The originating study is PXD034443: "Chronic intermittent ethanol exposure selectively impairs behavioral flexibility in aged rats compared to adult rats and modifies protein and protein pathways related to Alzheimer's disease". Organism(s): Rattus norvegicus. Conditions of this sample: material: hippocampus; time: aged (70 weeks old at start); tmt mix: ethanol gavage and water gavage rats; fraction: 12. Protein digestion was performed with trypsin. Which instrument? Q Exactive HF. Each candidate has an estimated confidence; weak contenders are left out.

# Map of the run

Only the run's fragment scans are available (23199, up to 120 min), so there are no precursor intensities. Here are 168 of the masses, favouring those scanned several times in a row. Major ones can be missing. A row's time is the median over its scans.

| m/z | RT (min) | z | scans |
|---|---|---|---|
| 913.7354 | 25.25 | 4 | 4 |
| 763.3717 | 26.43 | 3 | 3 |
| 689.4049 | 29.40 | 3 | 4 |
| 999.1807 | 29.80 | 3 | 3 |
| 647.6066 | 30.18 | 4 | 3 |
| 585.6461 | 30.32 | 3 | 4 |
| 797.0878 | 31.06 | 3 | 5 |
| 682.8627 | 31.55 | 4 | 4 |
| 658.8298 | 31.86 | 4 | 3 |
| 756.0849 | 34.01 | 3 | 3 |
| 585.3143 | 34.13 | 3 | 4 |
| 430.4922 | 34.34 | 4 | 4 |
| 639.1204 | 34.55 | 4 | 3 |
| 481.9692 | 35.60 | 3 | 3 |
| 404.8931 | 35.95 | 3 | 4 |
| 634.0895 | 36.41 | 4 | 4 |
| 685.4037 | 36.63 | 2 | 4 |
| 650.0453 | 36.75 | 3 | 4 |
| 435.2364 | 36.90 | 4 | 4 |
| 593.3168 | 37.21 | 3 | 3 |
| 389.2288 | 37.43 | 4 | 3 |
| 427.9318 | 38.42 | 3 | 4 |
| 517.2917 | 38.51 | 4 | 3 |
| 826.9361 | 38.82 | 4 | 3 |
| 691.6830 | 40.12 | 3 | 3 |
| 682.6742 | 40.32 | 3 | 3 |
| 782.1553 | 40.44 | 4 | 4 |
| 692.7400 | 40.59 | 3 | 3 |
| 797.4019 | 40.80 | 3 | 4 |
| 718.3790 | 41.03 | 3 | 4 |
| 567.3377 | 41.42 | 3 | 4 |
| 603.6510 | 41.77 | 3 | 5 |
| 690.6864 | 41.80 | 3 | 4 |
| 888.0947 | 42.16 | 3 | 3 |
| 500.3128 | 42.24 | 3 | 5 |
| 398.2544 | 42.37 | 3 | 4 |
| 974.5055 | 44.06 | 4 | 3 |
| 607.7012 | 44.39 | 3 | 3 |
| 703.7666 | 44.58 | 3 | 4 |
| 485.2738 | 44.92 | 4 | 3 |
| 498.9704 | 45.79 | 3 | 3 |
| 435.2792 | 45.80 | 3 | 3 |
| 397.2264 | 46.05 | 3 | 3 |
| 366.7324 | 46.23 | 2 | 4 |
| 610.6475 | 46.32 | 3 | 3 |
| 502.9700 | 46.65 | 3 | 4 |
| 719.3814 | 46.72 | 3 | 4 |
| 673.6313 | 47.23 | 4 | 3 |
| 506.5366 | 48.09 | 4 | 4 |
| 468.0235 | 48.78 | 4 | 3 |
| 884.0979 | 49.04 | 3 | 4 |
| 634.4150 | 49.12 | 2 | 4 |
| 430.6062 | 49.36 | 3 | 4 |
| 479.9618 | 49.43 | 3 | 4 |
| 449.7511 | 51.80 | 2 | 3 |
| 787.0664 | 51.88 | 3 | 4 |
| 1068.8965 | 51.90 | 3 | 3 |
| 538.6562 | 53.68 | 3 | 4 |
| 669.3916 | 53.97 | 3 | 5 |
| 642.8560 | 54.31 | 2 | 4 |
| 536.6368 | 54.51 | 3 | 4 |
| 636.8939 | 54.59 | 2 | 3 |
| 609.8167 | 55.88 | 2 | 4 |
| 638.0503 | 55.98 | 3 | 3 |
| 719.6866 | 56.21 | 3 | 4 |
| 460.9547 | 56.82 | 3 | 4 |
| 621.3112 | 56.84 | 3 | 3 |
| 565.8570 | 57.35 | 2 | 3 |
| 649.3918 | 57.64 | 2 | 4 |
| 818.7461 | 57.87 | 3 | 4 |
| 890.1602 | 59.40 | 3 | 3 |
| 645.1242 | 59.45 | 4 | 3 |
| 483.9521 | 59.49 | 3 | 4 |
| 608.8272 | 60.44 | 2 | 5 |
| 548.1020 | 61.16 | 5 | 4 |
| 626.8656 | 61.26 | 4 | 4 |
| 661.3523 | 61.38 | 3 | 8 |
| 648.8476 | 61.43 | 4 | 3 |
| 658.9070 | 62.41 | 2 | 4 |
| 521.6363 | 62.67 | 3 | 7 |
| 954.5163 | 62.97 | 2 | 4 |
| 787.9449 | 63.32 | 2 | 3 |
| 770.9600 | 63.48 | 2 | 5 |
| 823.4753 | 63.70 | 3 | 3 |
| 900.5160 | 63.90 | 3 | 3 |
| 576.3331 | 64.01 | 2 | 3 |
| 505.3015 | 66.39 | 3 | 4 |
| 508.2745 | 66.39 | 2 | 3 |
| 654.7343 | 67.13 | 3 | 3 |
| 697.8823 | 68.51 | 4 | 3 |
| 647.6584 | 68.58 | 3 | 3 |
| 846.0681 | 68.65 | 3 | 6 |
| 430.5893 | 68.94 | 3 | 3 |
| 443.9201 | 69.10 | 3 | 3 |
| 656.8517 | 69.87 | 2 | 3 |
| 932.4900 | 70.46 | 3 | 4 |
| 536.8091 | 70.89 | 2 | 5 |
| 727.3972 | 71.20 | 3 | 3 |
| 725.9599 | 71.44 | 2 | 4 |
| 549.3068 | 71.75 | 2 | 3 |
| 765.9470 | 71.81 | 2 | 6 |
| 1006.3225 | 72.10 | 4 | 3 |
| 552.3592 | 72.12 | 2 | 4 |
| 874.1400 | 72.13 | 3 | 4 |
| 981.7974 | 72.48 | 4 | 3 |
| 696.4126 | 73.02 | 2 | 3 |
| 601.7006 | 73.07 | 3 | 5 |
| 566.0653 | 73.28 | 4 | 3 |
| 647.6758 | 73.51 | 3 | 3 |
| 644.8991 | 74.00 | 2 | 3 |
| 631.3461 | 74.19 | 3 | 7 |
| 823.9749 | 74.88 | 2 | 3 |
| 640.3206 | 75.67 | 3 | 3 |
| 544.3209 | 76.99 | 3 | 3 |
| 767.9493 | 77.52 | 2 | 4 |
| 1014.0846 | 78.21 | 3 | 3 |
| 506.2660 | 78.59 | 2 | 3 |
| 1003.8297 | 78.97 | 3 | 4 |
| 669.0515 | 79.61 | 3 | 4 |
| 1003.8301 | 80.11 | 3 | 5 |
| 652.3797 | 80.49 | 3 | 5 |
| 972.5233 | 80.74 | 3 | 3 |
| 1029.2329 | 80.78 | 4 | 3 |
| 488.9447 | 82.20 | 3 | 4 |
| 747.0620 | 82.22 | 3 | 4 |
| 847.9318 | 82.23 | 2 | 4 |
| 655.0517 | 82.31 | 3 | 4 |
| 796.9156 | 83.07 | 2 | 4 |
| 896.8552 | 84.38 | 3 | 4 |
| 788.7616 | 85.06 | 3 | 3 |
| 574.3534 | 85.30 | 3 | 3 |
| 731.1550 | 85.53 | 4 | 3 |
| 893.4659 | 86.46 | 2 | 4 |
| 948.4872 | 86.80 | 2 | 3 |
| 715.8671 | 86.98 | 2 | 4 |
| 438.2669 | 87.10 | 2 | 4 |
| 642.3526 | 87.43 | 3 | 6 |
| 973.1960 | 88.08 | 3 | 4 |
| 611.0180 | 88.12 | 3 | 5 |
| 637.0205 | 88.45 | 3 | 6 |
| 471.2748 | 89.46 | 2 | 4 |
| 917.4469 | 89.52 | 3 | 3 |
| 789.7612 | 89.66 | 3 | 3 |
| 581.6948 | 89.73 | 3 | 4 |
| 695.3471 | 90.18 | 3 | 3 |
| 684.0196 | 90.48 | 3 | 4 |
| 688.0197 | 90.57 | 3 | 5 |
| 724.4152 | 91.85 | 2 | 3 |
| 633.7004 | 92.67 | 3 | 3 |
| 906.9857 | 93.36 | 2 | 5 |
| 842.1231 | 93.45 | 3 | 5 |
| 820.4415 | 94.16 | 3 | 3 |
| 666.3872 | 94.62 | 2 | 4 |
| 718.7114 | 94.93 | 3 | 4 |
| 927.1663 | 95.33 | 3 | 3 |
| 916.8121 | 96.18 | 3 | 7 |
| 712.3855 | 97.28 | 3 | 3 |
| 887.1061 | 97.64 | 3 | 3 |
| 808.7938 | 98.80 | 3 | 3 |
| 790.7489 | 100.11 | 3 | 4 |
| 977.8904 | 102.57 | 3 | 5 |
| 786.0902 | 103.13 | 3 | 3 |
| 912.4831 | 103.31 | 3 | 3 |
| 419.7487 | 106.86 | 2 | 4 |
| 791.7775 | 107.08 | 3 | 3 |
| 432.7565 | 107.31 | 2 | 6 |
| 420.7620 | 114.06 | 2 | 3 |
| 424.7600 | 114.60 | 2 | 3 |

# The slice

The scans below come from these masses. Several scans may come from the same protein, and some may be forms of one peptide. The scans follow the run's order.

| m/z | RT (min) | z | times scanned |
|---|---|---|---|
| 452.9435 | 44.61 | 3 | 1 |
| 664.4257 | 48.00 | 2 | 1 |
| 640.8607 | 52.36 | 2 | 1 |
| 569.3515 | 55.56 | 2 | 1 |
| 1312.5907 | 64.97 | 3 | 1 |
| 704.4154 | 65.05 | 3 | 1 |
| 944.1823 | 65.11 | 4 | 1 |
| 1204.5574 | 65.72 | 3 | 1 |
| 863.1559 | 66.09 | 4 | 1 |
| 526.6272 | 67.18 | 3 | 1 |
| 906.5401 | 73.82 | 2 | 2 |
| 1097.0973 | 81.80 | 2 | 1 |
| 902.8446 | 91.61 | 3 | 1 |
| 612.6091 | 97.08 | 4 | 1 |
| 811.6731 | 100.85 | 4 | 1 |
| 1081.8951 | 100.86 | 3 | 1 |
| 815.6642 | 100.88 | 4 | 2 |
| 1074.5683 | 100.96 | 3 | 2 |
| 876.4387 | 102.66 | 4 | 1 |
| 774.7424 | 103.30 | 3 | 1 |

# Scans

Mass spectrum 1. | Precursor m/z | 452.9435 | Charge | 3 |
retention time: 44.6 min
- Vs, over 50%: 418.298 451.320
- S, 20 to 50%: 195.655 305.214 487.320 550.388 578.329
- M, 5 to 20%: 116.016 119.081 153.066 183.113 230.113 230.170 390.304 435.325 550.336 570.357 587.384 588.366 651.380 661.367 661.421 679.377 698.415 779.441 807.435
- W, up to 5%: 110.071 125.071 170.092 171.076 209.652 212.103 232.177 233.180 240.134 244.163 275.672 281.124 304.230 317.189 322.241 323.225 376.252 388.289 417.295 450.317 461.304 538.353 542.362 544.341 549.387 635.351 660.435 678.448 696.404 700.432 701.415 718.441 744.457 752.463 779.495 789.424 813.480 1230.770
Leading candidate: (+304.21)-LC(+57.02)GSALK(+304.21) - medium, 75% / (+304.21)-IC(+57.02)GSALK(+304.21) - very low, 10%
The I/L forms fit the peaks equally well.
Protein: Ribosome-releasing factor 2, mitochondrial (Gfm2, Q5BJP6) (or a close relative), if the peptide is right
Assigned peaks, taking the likeliest candidate:
451.320 → y1+
779.495 → y5+
418.298 → b1+
578.329 → b2+
635.351 → b3+
390.304 → a1+
550.336 → a2+
305.214 → whole tag

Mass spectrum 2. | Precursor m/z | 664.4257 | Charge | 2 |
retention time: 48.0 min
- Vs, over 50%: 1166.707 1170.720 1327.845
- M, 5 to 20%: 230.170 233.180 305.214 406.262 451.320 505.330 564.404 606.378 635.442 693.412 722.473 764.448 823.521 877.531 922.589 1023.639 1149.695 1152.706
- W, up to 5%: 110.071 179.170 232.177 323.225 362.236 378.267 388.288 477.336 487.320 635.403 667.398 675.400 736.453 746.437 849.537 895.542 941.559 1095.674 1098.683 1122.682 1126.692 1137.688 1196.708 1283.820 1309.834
Leading candidate: (+304.21)-TVTSALK(+304.21) - high, 99%
Protein: Rho GTPase-activating protein 26 (Arhgap26, A0A8I6APL5)
Assigned peaks:
451.320 → y1+
564.404 → y2+
635.442 → y3+
722.473 → y4+
823.521 → y5+
922.589 → y6+
406.262 → b1+
505.330 → b2+
606.378 → b3+
693.412 → b4+
764.448 → b5+
877.531 → b6+
487.320 → b2-H2O+
675.400 → b4-H2O+
746.437 → b5-H2O+
378.267 → a1+
477.336 → a2+
736.453 → a5+
849.537 → a6+
1327.845 → parent+
305.214 → whole tag

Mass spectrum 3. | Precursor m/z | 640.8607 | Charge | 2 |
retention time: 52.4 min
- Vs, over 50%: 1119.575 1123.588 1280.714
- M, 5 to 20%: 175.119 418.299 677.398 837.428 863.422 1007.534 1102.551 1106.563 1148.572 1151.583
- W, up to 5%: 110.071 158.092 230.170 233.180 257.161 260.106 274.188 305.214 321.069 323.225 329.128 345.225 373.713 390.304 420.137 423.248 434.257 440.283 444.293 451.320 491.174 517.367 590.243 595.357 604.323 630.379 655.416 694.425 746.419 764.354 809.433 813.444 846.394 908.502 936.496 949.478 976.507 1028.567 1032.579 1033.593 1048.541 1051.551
Leading candidate: (+304.21)-LVC(+57.02)C(+57.02)VAVR - high, 99%
Protein: Neurobeachin (Nbea, A0A8I6AP41)
Assigned peaks:
175.119 → y1+
274.188 → y2+
345.225 → y3+
444.293 → y4+
604.323 → y5+
764.354 → y6+
863.422 → y7+
418.299 → b1+
517.367 → b2+
677.398 → b3+
837.428 → b4+
936.496 → b5+
1007.534 → b6+
158.092 → y1-NH3+
257.161 → y2-NH3+
846.394 → y7-NH3+
390.304 → a1+
809.433 → a4+
908.502 → a5+
1280.714 → parent+
305.214 → whole tag

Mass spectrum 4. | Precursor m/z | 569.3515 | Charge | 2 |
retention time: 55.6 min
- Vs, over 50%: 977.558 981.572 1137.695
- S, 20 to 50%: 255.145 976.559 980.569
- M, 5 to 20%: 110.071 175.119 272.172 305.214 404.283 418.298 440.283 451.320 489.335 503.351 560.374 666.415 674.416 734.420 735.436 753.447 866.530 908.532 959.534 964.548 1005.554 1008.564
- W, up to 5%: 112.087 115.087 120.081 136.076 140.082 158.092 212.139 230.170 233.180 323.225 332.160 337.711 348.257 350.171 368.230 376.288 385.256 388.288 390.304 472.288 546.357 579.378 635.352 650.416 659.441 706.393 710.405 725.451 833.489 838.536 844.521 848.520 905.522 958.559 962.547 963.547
Leading candidate: (+304.21)-VVYSLPR - high, 99%
Protein: Neurobeachin (Nbea, A0A8I6AP41)
Assigned peaks:
175.119 → y1+
272.172 → y2+
385.256 → y3+
472.288 → y4+
635.352 → y5+
734.420 → y6+
404.283 → b1+
503.351 → b2+
666.415 → b3+
753.447 → b4+
866.530 → b5+
158.092 → y1-NH3+
255.145 → y2-NH3+
368.230 → y3-NH3+
735.436 → b4-H2O+
848.520 → b5-H2O+
376.288 → a1+
725.451 → a4+
838.536 → a5+
1137.695 → parent+
332.160 → int. VYS-H2O
350.171 → int. VYS
112.087 → R-NH3 immonium
136.076 → Y immonium
305.214 → whole tag

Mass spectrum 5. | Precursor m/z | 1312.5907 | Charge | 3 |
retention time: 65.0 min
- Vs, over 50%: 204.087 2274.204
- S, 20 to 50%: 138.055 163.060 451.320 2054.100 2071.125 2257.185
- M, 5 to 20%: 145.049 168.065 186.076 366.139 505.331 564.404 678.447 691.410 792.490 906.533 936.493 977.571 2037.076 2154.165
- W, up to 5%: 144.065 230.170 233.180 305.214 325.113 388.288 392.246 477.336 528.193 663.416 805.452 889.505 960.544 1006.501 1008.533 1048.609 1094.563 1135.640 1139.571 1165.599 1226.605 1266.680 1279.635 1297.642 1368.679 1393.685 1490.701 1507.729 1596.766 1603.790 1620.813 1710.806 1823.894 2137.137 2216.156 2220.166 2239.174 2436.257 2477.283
Leading candidate: (+304.21)-SLWN(+1864.63)MSAANNNIK(+304.21) - fairly high, 90%
Protein: Oligodendrocyte-myelin glycoprotein (Omg, F7EYB9)
Assigned peaks:
451.320 → y1+
564.404 → y2+
678.447 → y3+
792.490 → y4+
906.533 → y5+
977.571 → y6+
1048.609 → y7+
1135.640 → y8+
1266.680 → y9+
392.246 → b1+
505.331 → b2+
691.410 → b3+
805.452 → b4+
936.493 → b5+
1094.563 → b7+
1165.599 → b8+
1279.635 → b9+
1393.685 → b10+
1507.729 → b11+
1620.813 → b12+
889.505 → y5-NH3+
960.544 → y6-NH3+
1006.501 → b6-NH3+
1490.701 → b11-NH3+
1603.790 → b12-NH3+
477.336 → a2+
663.416 → a3+
138.055 → oxonium HexNAc fragment
144.065 → oxonium HexNAc fragment
168.065 → oxonium HexNAc-2H2O
186.076 → oxonium HexNAc-H2O
204.087 → oxonium HexNAc
366.139 → oxonium HexHexNAc
528.193 → oxonium Hex2HexNAc
2071.125 → Y0+
2274.204 → Y1+
2477.283 → Y2+
305.214 → whole tag

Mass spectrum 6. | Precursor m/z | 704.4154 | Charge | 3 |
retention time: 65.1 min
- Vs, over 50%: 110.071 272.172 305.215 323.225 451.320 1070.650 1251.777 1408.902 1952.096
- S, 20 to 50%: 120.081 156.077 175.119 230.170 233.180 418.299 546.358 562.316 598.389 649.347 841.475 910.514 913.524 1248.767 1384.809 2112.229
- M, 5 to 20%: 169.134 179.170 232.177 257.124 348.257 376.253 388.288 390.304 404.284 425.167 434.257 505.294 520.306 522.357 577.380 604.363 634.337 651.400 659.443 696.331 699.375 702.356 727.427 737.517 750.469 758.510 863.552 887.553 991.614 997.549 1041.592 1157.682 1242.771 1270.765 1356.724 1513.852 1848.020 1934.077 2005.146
Leading candidate: (+304.21)-K(+304.21)FADSLNEFK(+304.21) - high, 99%
Protein: Rho GTPase-activating protein 26 (Arhgap26, A0A8I6APL5)
Assigned peaks:
451.320 → y1+
598.389 → y2+
727.427 → y3+
841.475 → y4+
1041.592 → y6+
737.517 → b1+
1070.650 → b4+
1157.682 → b5+
1270.765 → b6+
1384.809 → b7+
1513.852 → b8+
1356.724 → y9-H2O+
1242.771 → a6+
120.081 → F immonium
305.215 → whole tag

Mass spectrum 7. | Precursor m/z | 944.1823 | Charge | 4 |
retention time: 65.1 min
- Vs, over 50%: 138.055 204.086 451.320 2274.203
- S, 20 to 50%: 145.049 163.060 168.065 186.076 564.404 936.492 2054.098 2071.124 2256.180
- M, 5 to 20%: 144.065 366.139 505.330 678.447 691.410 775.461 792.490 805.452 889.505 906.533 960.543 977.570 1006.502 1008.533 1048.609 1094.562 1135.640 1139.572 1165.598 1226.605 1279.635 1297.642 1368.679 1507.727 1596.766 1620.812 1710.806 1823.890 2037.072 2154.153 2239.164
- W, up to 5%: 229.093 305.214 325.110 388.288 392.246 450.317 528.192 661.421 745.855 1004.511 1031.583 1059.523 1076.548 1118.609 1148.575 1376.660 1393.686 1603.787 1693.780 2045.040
Leading candidate: (+304.21)-SLWN(+1702.58)MSAANNNIK(+304.21) - fairly high, 90%
Protein: Oligodendrocyte-myelin glycoprotein (Omg, F7EYB9)
Assigned peaks:
451.320 → y1+
564.404 → y2+
678.447 → y3+
792.490 → y4+
906.533 → y5+
977.570 → y6+
1048.609 → y7+
1135.640 → y8+
392.246 → b1+
505.330 → b2+
691.410 → b3+
805.452 → b4+
936.492 → b5+
1094.562 → b7+
1165.598 → b8+
1279.635 → b9+
1393.686 → b10+
1507.727 → b11+
1620.812 → b12+
661.421 → y3-NH3+
775.461 → y4-NH3+
889.505 → y5-NH3+
960.543 → y6-NH3+
1031.583 → y7-NH3+
1118.609 → y8-NH3+
1006.502 → b6-NH3+
1076.548 → b7-H2O+
1148.575 → b8-NH3+
1376.660 → b10-NH3+
1603.787 → b12-NH3+
138.055 → oxonium HexNAc fragment
144.065 → oxonium HexNAc fragment
168.065 → oxonium HexNAc-2H2O
186.076 → oxonium HexNAc-H2O
204.086 → oxonium HexNAc
366.139 → oxonium HexHexNAc
528.192 → oxonium Hex2HexNAc
2071.124 → Y0+
2274.203 → Y1+
229.093 → int. NN
305.214 → whole tag

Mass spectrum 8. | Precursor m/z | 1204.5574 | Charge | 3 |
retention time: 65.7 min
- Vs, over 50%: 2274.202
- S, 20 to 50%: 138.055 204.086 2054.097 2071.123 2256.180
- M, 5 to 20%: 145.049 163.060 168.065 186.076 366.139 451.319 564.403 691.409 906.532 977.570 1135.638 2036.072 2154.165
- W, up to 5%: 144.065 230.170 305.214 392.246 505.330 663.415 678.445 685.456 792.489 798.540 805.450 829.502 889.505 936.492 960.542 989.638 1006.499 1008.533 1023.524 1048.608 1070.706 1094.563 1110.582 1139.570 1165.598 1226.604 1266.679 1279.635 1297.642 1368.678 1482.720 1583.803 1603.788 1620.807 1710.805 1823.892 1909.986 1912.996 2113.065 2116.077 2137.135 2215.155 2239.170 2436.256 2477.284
Leading candidate: (+304.21)-SLWN(+1540.53)MSAANNNIK(+304.21) - fairly high, 90%
Protein: Oligodendrocyte-myelin glycoprotein (Omg, F7EYB9)
Assigned peaks:
451.319 → y1+
564.403 → y2+
678.445 → y3+
792.489 → y4+
906.532 → y5+
977.570 → y6+
1048.608 → y7+
1135.638 → y8+
1266.679 → y9+
392.246 → b1+
505.330 → b2+
691.409 → b3+
805.450 → b4+
936.492 → b5+
1023.524 → b6+
1094.563 → b7+
1165.598 → b8+
1279.635 → b9+
1620.807 → b12+
889.505 → y5-NH3+
960.542 → y6-NH3+
1006.499 → b6-NH3+
1603.788 → b12-NH3+
663.415 → a3+
138.055 → oxonium HexNAc fragment
144.065 → oxonium HexNAc fragment
168.065 → oxonium HexNAc-2H2O
186.076 → oxonium HexNAc-H2O
204.086 → oxonium HexNAc
366.139 → oxonium HexHexNAc
2071.123 → Y0+
2274.202 → Y1+
2477.284 → Y2+
305.214 → whole tag

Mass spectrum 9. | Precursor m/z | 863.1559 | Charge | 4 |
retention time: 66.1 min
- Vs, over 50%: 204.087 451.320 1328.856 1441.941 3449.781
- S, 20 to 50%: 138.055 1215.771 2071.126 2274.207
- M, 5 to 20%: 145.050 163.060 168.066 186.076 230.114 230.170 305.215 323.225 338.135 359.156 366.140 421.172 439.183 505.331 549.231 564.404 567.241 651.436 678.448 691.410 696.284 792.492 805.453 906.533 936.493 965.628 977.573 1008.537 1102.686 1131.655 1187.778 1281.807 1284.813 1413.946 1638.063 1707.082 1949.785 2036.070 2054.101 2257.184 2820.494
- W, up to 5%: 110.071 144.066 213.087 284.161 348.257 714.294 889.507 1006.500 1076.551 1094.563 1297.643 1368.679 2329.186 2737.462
Leading candidate: (+304.21)-SLWN(+1378.48)MSAANNNIK(+304.21) - fairly high, 90%
Protein: Oligodendrocyte-myelin glycoprotein (Omg, F7EYB9)
Assigned peaks:
451.320 → y1+
564.404 → y2+
678.448 → y3+
792.492 → y4+
906.533 → y5+
977.573 → y6+
505.331 → b2+
691.410 → b3+
805.453 → b4+
936.493 → b5+
1094.563 → b7+
889.507 → y5-NH3+
1006.500 → b6-NH3+
1076.551 → b7-H2O+
138.055 → oxonium HexNAc fragment
144.066 → oxonium HexNAc fragment
168.066 → oxonium HexNAc-2H2O
186.076 → oxonium HexNAc-H2O
204.087 → oxonium HexNAc
366.140 → oxonium HexHexNAc
2071.126 → Y0+
2274.207 → Y1+
230.114 → int. SAA
305.215 → whole tag

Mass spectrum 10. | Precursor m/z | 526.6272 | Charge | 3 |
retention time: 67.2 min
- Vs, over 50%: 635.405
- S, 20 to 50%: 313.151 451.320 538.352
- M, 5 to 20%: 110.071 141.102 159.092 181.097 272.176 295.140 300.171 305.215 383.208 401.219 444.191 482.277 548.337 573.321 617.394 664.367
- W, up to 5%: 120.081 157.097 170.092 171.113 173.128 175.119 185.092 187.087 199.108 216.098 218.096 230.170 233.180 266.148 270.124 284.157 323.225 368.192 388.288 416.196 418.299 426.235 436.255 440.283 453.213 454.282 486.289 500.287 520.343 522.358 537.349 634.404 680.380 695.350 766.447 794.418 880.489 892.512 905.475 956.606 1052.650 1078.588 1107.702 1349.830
Leading candidate: LWTVPTNMPSK(+304.21) - high, 99%
Protein: Oligodendrocyte-myelin glycoprotein (Omg, F7EYB9)
Assigned peaks:
451.320 → y1+
538.352 → y2+
635.405 → y3+
766.447 → y4+
880.489 → y5+
1078.588 → y7+
300.171 → b2+
401.219 → b3+
500.287 → b4+
520.343 → y2-H2O+
617.394 → y3-H2O+
383.208 → b3-H2O+
482.277 → b4-H2O+
680.380 → b6-H2O+
794.418 → b7-H2O+
272.176 → a2+
157.097 → int. PS-CO
171.113 → int. PT-CO
181.097 → int. PT-H2O
185.092 → int. PS
199.108 → int. PT
216.098 → int. TN
295.140 → int. PTN-H2O
313.151 → int. PTN
444.191 → int. PTNM
159.092 → W immonium
305.215 → whole tag

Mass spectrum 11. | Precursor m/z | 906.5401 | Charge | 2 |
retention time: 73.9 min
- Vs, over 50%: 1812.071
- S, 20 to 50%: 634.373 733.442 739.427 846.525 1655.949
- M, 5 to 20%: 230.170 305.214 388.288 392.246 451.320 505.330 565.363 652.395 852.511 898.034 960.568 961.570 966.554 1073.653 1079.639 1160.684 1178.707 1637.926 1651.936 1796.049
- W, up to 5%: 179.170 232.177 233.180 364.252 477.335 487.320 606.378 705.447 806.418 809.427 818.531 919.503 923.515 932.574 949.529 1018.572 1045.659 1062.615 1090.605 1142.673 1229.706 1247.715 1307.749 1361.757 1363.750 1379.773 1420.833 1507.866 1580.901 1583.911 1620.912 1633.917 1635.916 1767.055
Leading candidate: (+304.21)-SLEVLNLSSNK(+304.21) - high, 99%
Protein: Oligodendrocyte-myelin glycoprotein (Omg, F7EYB9)
Assigned peaks:
451.320 → y1+
565.363 → y2+
652.395 → y3+
739.427 → y4+
852.511 → y5+
966.554 → y6+
1079.639 → y7+
1178.707 → y8+
1307.749 → y9+
1420.833 → y10+
392.246 → b1+
505.330 → b2+
634.373 → b3+
733.442 → b4+
846.525 → b5+
960.568 → b6+
1073.653 → b7+
1160.684 → b8+
1247.715 → b9+
1361.757 → b10+
949.529 → y6-NH3+
1062.615 → y7-NH3+
487.320 → b2-H2O+
1142.673 → b8-H2O+
1229.706 → b9-H2O+
364.252 → a1+
477.335 → a2+
606.378 → a3+
705.447 → a4+
818.531 → a5+
932.574 → a6+
1045.659 → a7+
898.034 → parent-NH3++
1812.071 → parent+
305.214 → whole tag
961.570 → b6+ M+1

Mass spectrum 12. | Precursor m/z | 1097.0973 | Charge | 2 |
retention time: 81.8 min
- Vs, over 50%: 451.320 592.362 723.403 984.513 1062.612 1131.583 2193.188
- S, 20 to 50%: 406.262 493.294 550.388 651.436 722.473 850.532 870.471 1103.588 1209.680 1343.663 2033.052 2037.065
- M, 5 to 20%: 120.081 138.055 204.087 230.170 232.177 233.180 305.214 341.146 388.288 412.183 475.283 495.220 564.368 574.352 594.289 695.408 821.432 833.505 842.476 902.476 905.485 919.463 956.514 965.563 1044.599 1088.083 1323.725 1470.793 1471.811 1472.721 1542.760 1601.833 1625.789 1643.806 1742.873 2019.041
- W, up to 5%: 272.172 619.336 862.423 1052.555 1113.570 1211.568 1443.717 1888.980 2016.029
Leading candidate: (+304.21)-TSVMFNFPDQATVK(+304.21) - high, 99%
Protein: Neurobeachin (Nbea, A0A8I6AP41)
Assigned peaks:
451.320 → y1+
550.388 → y2+
651.436 → y3+
722.473 → y4+
850.532 → y5+
965.563 → y6+
1062.612 → y7+
1209.680 → y8+
1323.725 → y9+
1470.793 → y10+
1601.833 → y11+
406.262 → b1+
493.294 → b2+
592.362 → b3+
723.403 → b4+
870.471 → b5+
984.513 → b6+
1131.583 → b7+
1343.663 → b9+
1542.760 → b11+
1643.806 → b12+
1742.873 → b13+
833.505 → y5-NH3+
1044.599 → y7-H2O+
475.283 → b2-H2O+
574.352 → b3-H2O+
1113.570 → b7-H2O+
1625.789 → b12-H2O+
564.368 → a3+
695.408 → a4+
842.476 → a5+
956.514 → a6+
1103.588 → a7+
1088.083 → parent-H2O++
2193.188 → parent+
341.146 → int. PDQ
412.183 → int. PDQA
120.081 → F immonium
305.214 → whole tag

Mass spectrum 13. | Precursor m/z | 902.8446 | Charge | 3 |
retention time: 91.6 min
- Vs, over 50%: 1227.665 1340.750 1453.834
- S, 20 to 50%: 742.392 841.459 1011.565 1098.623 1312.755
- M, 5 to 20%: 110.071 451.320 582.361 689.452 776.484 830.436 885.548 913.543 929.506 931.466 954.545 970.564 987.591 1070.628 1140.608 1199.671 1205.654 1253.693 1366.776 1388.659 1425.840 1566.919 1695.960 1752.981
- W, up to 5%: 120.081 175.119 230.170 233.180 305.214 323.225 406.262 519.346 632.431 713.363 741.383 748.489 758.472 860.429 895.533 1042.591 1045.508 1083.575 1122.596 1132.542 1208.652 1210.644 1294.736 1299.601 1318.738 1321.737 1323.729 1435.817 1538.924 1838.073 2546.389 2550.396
Leading candidate: (+304.21)-TLLGSHGQELLIEGLVC(+57.02)MK(+304.21) - high, 99%
Protein: Neurobeachin (Nbea, A0A8I6AP41)
Assigned peaks:
451.320 → y1+
582.361 → y2+
742.392 → y3+
841.459 → y4+
954.545 → y5+
1011.565 → y6+
1140.608 → y7+
1253.693 → y8+
1366.776 → y9+
406.262 → b1+
519.346 → b2+
632.431 → b3+
689.452 → b4+
776.484 → b5+
913.543 → b6+
970.564 → b7+
1098.623 → b8+
1227.665 → b9+
1340.750 → b10+
1453.834 → b11+
1566.919 → b12+
1695.960 → b13+
1752.981 → b14+
1122.596 → y7-H2O+
758.472 → b5-H2O+
895.533 → b6-H2O+
1210.644 → b9-NH3+
1323.729 → b10-NH3+
1435.817 → b11-H2O+
748.489 → a5+
885.548 → a6+
1070.628 → a8+
1199.671 → a9+
1312.755 → a10+
1425.840 → a11+
1538.924 → a12+
110.071 → H immonium
305.214 → whole tag
Further peaks fit a co-eluting peptide: (+304.21)-TFC(+57.02)FANSGQALYLVSPTEIQR [z=3] - y1+ 175.119, b3+ 713.363, y7+ 830.436, b4+ 860.429, y8+ 929.506, b5+ 931.466, y9+ 1042.591, b6+ 1045.508, b7+ 1132.542, y10+ 1205.654, y11+ 1318.738, b10+ 1388.659

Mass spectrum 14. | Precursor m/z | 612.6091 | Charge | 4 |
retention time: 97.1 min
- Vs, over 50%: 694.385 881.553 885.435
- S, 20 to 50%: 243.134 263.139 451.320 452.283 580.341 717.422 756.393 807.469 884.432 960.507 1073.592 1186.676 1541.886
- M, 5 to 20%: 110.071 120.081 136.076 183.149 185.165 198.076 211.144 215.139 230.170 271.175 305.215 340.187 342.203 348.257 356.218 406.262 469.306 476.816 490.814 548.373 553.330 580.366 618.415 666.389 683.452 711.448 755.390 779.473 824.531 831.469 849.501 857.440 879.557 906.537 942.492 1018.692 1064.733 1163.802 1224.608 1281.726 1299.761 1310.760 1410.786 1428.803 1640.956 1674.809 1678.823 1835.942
Leading candidate: (+304.21)-FQNIVIEILIENHEK(+304.21) - high, 99%
Protein: Rho GTPase-activating protein 26 (Arhgap26, A0A8I6APL5)
Assigned peaks:
451.320 → y1+
580.366 → y2+
717.422 → y3+
831.469 → y4+
960.507 → y5+
1073.592 → y6+
1186.676 → y7+
1299.761 → y8+
1428.803 → y9+
1541.886 → y10+
1640.956 → y11+
452.283 → b1+
580.341 → b2+
694.385 → b3+
807.469 → b4+
906.537 → b5+
942.492 → y5-H2O+
1410.786 → y9-H2O+
666.389 → a3+
779.473 → a4+
215.139 → int. IE-CO
243.134 → int. IE
342.203 → int. VIE
356.218 → int. IEI
469.306 → int. IEIL
110.071 → H immonium
120.081 → F immonium
305.215 → whole tag

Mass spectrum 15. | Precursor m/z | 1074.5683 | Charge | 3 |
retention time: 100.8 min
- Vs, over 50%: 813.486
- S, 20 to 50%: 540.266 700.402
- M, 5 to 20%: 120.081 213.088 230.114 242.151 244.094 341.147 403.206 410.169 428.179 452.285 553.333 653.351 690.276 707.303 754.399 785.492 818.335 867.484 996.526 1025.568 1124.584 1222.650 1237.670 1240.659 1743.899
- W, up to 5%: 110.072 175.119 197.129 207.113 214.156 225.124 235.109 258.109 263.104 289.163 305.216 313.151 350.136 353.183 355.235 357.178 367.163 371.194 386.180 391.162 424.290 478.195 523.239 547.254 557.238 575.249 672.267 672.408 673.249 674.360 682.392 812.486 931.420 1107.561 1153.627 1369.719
Leading candidate: (+304.21)-FTFIPDQSFDQLLQLQEITLHNNR - high, 99%
Protein: Oligodendrocyte-myelin glycoprotein (Omg, F7EYB9)
Assigned peaks:
175.119 → y1+
289.163 → y2+
403.206 → y3+
540.266 → y4+
653.351 → y5+
754.399 → y6+
867.484 → y7+
996.526 → y8+
1124.584 → y9+
1237.670 → y10+
452.285 → b1+
553.333 → b2+
700.402 → b3+
813.486 → b4+
1025.568 → b6+
1153.627 → b7+
1240.659 → b8+
1743.899 → b12+
386.180 → y3-NH3+
523.239 → y4-NH3+
1107.561 → y9-NH3+
674.360 → y11-H2O++
682.392 → b3-H2O+
1222.650 → b8-H2O+
1369.719 → b9-H2O+
424.290 → a1+
672.408 → a3+
785.492 → a4+
207.113 → int. SF-CO
213.088 → int. PD
214.156 → int. QL-CO
230.114 → int. QE-CO
235.109 → int. SF
242.151 → int. QL
244.094 → int. DQ
258.109 → int. QE
263.104 → int. FD
341.147 → int. PDQ
350.136 → int. SFD
353.183 → int. LQE-H2O
355.235 → int. QLL
357.178 → int. DQL
371.194 → int. LQE
391.162 → int. FDQ
428.179 → int. PDQS
478.195 → int. DQSF
575.249 → int. PDQSF
690.276 → int. PDQSFD
110.072 → H immonium
120.081 → F immonium
305.216 → whole tag

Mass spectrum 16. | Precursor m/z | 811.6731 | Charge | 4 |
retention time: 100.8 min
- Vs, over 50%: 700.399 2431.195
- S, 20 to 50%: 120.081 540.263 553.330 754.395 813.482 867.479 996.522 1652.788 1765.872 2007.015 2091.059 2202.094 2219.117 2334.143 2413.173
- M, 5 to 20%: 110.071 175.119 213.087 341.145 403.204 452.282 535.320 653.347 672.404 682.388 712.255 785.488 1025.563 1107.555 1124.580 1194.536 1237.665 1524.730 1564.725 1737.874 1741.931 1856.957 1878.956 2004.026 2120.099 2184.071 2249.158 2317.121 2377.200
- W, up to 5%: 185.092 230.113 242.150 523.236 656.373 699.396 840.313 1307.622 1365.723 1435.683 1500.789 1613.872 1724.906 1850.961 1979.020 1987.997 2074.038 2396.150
Against scan 15, the neutral mass is about 21.98 Da heavier. Shared peaks include that scan's y3+, y4+, y5+, y6+, y7+, y8+, y9+ and y10+. Moved by the same mass: scan 15's b12+ to 1765.872.
Leading candidate: (+304.21)-FTFIPDQSFDQLLQLQEITLHNNR with a sodium ion in place of a proton (+21.982 Da) (unlocalised) - fairly high, 90%
Protein: Oligodendrocyte-myelin glycoprotein (Omg, F7EYB9)
Assigned peaks:
175.119 → y1+
403.204 → y3+
540.263 → y4+
653.347 → y5+
754.395 → y6+
867.479 → y7+
996.522 → y8+
1124.580 → y9+
1237.665 → y10+
1365.723 → y11+
1856.957 → y15+
2004.026 → y16+
2091.059 → y17+
2219.117 → y18+
2334.143 → y19+
2431.195 → y20+
452.282 → b1+
553.330 → b2+
700.399 → b3+
813.482 → b4+
1025.563 → b6+
1524.730 → b10+
1652.788 → b11+
1765.872 → b12+
1878.956 → b13+
2007.015 → b14+
2120.099 → b15+
2377.200 → b17+
523.236 → y4-NH3+
1107.555 → y9-NH3+
2074.038 → y17-NH3+
2202.094 → y18-NH3+
2317.121 → y19-NH3+
2413.173 → y20-H2O+
535.320 → b2-H2O+
682.388 → b3-H2O+
672.404 → a3+
785.488 → a4+
1737.874 → a12+
1850.961 → a13+
1979.020 → a14+
185.092 → int. PD-CO
213.087 → int. PD
242.150 → int. QL
341.145 → int. PDQ
712.255 → int. PDQSFD(+21.98)
110.071 → H immonium
120.081 → F immonium

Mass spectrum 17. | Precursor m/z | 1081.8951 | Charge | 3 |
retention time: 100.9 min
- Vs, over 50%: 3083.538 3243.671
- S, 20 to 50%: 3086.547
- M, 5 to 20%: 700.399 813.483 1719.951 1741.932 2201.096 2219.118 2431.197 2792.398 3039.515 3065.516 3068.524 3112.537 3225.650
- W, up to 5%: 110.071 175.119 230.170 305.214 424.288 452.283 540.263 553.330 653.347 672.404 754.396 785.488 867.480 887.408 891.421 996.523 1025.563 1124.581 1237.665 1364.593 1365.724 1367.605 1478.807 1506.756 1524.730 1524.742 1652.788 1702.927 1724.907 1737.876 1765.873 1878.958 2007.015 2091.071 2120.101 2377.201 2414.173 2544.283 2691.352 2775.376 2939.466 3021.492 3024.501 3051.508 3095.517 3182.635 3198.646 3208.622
Same neutral mass as scan 16, in a different charge state and at about the same time. The peaks in common include that scan's y7+, y8+, y9+, y10+, y11+, y17+, y18+ and y20+.
Leading candidate: (+304.21)-FTFIPDQSFDQLLQLQEITLHNNR with a sodium ion in place of a proton (+21.982 Da); the site is not settled - fairly high, 90%
Protein: Oligodendrocyte-myelin glycoprotein (Omg, F7EYB9)
Assigned peaks:
175.119 → y1+
540.263 → y4+
653.347 → y5+
754.396 → y6+
867.480 → y7+
996.523 → y8+
1124.581 → y9+
1237.665 → y10+
1365.724 → y11+
1478.807 → y12+
1719.951 → y14+
2091.071 → y17+
2219.118 → y18+
2431.197 → y20+
2544.283 → y21+
2691.352 → y22+
2792.398 → y23+
452.283 → b1+
553.330 → b2+
700.399 → b3+
813.483 → b4+
1025.563 → b6+
1524.730 → b10+
1652.788 → b11+
1765.873 → b12+
1878.958 → b13+
2007.015 → b14+
2120.101 → b15+
2377.201 → b17+
1702.927 → y14-NH3+
2201.096 → y18-H2O+
2414.173 → y20-NH3+
2775.376 → y23-NH3+
424.288 → a1+
672.404 → a3+
785.488 → a4+
1737.876 → a12+
3243.671 → parent+
110.071 → H immonium
305.214 → whole tag

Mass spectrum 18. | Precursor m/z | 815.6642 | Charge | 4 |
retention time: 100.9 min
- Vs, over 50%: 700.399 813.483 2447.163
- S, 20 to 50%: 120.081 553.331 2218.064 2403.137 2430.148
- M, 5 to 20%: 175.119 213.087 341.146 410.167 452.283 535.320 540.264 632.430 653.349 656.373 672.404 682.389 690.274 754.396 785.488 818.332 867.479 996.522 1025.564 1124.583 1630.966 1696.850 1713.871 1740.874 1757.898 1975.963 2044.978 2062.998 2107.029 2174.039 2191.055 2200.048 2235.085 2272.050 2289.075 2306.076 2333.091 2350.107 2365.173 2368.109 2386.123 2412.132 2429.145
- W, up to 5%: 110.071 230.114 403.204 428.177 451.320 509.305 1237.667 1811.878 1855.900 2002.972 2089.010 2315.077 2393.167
Relative to scan 15, this peptide measures about 37.94 Da heavier. The peaks in common include scan 15's y3+, y4+, y5+, y6+, y7+, y8+, y9+ and y10+.
Leading candidate: (+304.21)-FTFIPDQSFDQLLQLQEITLHNNR with a calcium ion in place of two protons (+37.947 Da); the site is not settled - fairly high, 90%
Protein: Oligodendrocyte-myelin glycoprotein (Omg, F7EYB9)
Assigned peaks:
175.119 → y1+
403.204 → y3+
540.264 → y4+
653.349 → y5+
754.396 → y6+
867.479 → y7+
996.522 → y8+
1124.583 → y9+
1237.667 → y10+
2107.029 → y17+
2235.085 → y18+
2350.107 → y19+
2447.163 → y20+
452.283 → b1+
553.331 → b2+
700.399 → b3+
813.483 → b4+
1025.564 → b6+
2393.167 → b17+
1855.900 → y15-NH3+
2002.972 → y16-NH3+
2089.010 → y17-H2O+
2218.064 → y18-NH3+
2333.091 → y19-NH3+
2429.145 → y20-H2O+
2430.148 → y20-NH3+
535.320 → b2-H2O+
682.389 → b3-H2O+
672.404 → a3+
785.488 → a4+
2365.173 → a17+
213.087 → int. PD
341.146 → int. PDQ
428.177 → int. PDQS
110.071 → H immonium
120.081 → F immonium

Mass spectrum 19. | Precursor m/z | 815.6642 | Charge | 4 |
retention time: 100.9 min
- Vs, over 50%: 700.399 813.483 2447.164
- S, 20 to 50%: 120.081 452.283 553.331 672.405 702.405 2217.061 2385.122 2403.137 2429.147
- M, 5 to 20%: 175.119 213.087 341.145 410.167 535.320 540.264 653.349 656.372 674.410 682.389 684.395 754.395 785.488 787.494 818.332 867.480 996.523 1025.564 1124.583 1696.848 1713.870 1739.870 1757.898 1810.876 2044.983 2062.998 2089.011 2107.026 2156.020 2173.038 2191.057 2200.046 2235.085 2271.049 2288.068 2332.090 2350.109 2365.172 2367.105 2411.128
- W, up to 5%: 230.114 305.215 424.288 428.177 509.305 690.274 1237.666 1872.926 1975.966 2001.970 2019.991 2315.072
The same precursor as scan 18 and at about the same time. Recurring here: that scan's y7+, y8+, y9+, y10+, y17+, y18+, y19+ and y20+.
Leading candidate: (+304.21)-FTFIPDQSFDQLLQLQEITLHNNR and a calcium ion in place of two protons (+37.947 Da), position not fixed by the fragments - fairly high, 90%
Protein: Oligodendrocyte-myelin glycoprotein (Omg, F7EYB9)
Assigned peaks:
175.119 → y1+
540.264 → y4+
653.349 → y5+
754.395 → y6+
867.480 → y7+
996.523 → y8+
1124.583 → y9+
1237.666 → y10+
1872.926 → y15+
2019.991 → y16+
2107.026 → y17+
2235.085 → y18+
2350.109 → y19+
2447.164 → y20+
452.283 → b1+
553.331 → b2+
700.399 → b3+
813.483 → b4+
1025.564 → b6+
2001.970 → y16-H2O+
2089.011 → y17-H2O+
2217.061 → y18-H2O+
2332.090 → y19-H2O+
2429.147 → y20-H2O+
535.320 → b2-H2O+
682.389 → b3-H2O+
424.288 → a1+
672.405 → a3+
785.488 → a4+
213.087 → int. PD
341.145 → int. PDQ
428.177 → int. PDQS
120.081 → F immonium
305.215 → whole tag

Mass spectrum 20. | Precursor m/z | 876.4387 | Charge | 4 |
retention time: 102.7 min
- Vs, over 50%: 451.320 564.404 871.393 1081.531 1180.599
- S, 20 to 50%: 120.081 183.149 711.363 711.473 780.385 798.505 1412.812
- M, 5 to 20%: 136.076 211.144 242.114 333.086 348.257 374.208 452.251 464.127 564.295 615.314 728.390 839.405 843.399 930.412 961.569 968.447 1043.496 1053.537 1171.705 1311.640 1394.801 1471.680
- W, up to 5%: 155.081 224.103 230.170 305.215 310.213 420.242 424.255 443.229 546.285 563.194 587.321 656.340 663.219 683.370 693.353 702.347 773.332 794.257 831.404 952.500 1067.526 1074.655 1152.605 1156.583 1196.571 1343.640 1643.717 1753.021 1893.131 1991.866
Leading candidate: (+304.21)-DGSFC(+57.02)PIVMC(+57.02)GDFNSVPGSPLYSFIK(+304.21) - high, 99%
Protein: Angel homolog 2 (Angel2, F1LT13)
Assigned peaks:
451.320 → y1+
564.404 → y2+
711.473 → y3+
798.505 → y4+
961.569 → y5+
1074.655 → y6+
1171.705 → y7+
1412.812 → y10+
420.242 → b1+
564.295 → b3+
711.363 → b4+
871.393 → b5+
968.447 → b6+
1081.531 → b7+
1180.599 → b8+
1311.640 → b9+
1471.680 → b10+
1643.717 → b12+
1991.866 → b15+
1394.801 → y10-H2O+
546.285 → b3-H2O+
693.353 → b4-H2O+
683.370 → a4+
843.399 → a5+
1053.537 → a7+
1152.605 → a8+
155.081 → int. PG
183.149 → int. PI-CO
211.144 → int. PI
224.103 → int. PGS-H2O
242.114 → int. PGS
310.213 → int. PIV
333.086 → int. C(+57.02)GD
374.208 → int. PLY
452.251 → int. PGSPL
464.127 → int. MC(+57.02)GD
615.314 → int. PGSPLY
120.081 → F immonium
136.076 → Y immonium
305.215 → whole tag
Further peaks fit a co-eluting peptide: (+304.21)-YGMNC(+57.02)LIQFEDFANLNAFR [z=3] - b3+ 656.340, b5+ 930.412, y8+ 952.500, b6+ 1043.496, y9+ 1067.526, b7+ 1156.583, y10+ 1196.571, y11+ 1343.640

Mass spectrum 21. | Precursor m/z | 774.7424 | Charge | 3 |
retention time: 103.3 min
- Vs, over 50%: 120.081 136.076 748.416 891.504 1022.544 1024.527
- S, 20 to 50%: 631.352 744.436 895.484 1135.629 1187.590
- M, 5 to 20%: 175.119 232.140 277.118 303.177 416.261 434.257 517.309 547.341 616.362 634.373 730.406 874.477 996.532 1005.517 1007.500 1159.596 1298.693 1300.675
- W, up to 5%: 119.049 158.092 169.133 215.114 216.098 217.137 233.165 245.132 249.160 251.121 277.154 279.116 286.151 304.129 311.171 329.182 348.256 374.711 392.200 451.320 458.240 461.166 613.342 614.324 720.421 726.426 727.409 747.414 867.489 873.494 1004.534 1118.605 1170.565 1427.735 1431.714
Leading candidate: (+304.21)-EISNFEYLMFLNTIAGR - high, 99%
Protein: Neurobeachin (Nbea, A0A8I6AP41)
Assigned peaks:
175.119 → y1+
232.140 → y2+
303.177 → y3+
416.261 → y4+
517.309 → y5+
631.352 → y6+
744.436 → y7+
891.504 → y8+
1022.544 → y9+
1135.629 → y10+
1298.693 → y11+
1427.735 → y12+
434.257 → b1+
547.341 → b2+
634.373 → b3+
748.416 → b4+
895.484 → b5+
1024.527 → b6+
1187.590 → b7+
1300.675 → b8+
1431.714 → b9+
158.092 → y1-NH3+
215.114 → y2-NH3+
286.151 → y3-NH3+
613.342 → y6-H2O+
614.324 → y6-NH3+
726.426 → y7-H2O+
727.409 → y7-NH3+
873.494 → y8-H2O+
874.477 → y8-NH3+
1004.534 → y9-H2O+
1005.517 → y9-NH3+
1118.605 → y10-NH3+
616.362 → b3-H2O+
730.406 → b4-H2O+
1007.500 → b6-NH3+
1170.565 → b7-NH3+
720.421 → a4+
867.489 → a5+
996.532 → a6+
1159.596 → a7+
216.098 → int. NT
217.137 → int. LM-CO
245.132 → int. LM
249.160 → int. YL-CO
251.121 → int. MF-CO
277.118 → int. FE
277.154 → int. YL
279.116 → int. MF
311.171 → int. LNT-H2O
329.182 → int. LNT
392.200 → int. LMF
120.081 → F immonium
136.076 → Y immonium

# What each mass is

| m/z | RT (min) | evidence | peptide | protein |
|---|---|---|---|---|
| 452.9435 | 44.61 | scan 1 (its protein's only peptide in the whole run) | (+304.21)-LC(+57.02)GSALK(+304.21) (uncertain) | Gfm2 (or a close relative), if the peptide is right (rests on one peptide) |
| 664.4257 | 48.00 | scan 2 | (+304.21)-TVTSALK(+304.21) | Arhgap26 |
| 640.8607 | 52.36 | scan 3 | (+304.21)-LVC(+57.02)C(+57.02)VAVR | Nbea |
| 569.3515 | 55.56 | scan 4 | (+304.21)-VVYSLPR | Nbea |
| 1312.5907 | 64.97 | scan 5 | (+304.21)-SLWN(+1864.63)MSAANNNIK(+304.21) | Omg |
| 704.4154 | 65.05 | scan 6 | (+304.21)-K(+304.21)FADSLNEFK(+304.21) | Arhgap26 |
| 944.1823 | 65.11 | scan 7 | (+304.21)-SLWN(+1702.58)MSAANNNIK(+304.21) | Omg |
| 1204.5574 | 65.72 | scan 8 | (+304.21)-SLWN(+1540.53)MSAANNNIK(+304.21) | Omg |
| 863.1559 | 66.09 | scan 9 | (+304.21)-SLWN(+1378.48)MSAANNNIK(+304.21) | Omg |
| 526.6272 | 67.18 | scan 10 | LWTVPTNMPSK(+304.21) | Omg |
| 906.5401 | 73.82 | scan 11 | (+304.21)-SLEVLNLSSNK(+304.21) | Omg |
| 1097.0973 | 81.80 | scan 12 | (+304.21)-TSVMFNFPDQATVK(+304.21) | Nbea |
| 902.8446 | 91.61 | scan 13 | (+304.21)-TLLGSHGQELLIEGLVC(+57.02)MK(+304.21) | Nbea |
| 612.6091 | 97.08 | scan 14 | (+304.21)-FQNIVIEILIENHEK(+304.21) | Arhgap26 |
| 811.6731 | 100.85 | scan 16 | (+304.21)-FTFIPDQSFDQLLQLQEITLHNNR plus a sodium ion in place of a proton (+21.982 Da), site not determined | Omg |
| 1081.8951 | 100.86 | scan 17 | (+304.21)-FTFIPDQSFDQLLQLQEITLHNNR, carrying a sodium ion in place of a proton (+21.982 Da) at an undetermined site | Omg |
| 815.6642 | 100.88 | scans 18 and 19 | (+304.21)-FTFIPDQSFDQLLQLQEITLHNNR, carrying a calcium ion in place of two protons (+37.947 Da) at an undetermined site | Omg |
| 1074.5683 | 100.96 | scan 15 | (+304.21)-FTFIPDQSFDQLLQLQEITLHNNR | Omg |
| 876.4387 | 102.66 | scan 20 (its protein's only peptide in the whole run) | (+304.21)-DGSFC(+57.02)PIVMC(+57.02)GDFNSVPGSPLYSFIK(+304.21) | Angel2 (rests on one peptide) |
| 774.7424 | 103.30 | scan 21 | (+304.21)-EISNFEYLMFLNTIAGR | Nbea |

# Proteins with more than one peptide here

- Scans 2, 6 and 14: 3 peptides of Rho GTPase-activating protein 26 (Arhgap26, A0A8I6APL5). These scans cover residues 59-68, 448-454 and 552-566 of its 814 residues.
- Scans 3, 4, 12, 13 and 21: 5 peptides of Neurobeachin (Nbea, A0A8I6AP41). These scans cover residues 1463-1470, 1902-1920, 2224-2237, 2239-2245 and 2282-2298 of its 2956 residues.
- Scans 5, 7, 8, 9, 10, 11, 15, 16, 17, 18 and 19: 4 peptides of Oligodendrocyte-myelin glycoprotein (Omg, F7EYB9). These scans cover residues 103-115, 150-171 and 206-229 of its 443 residues.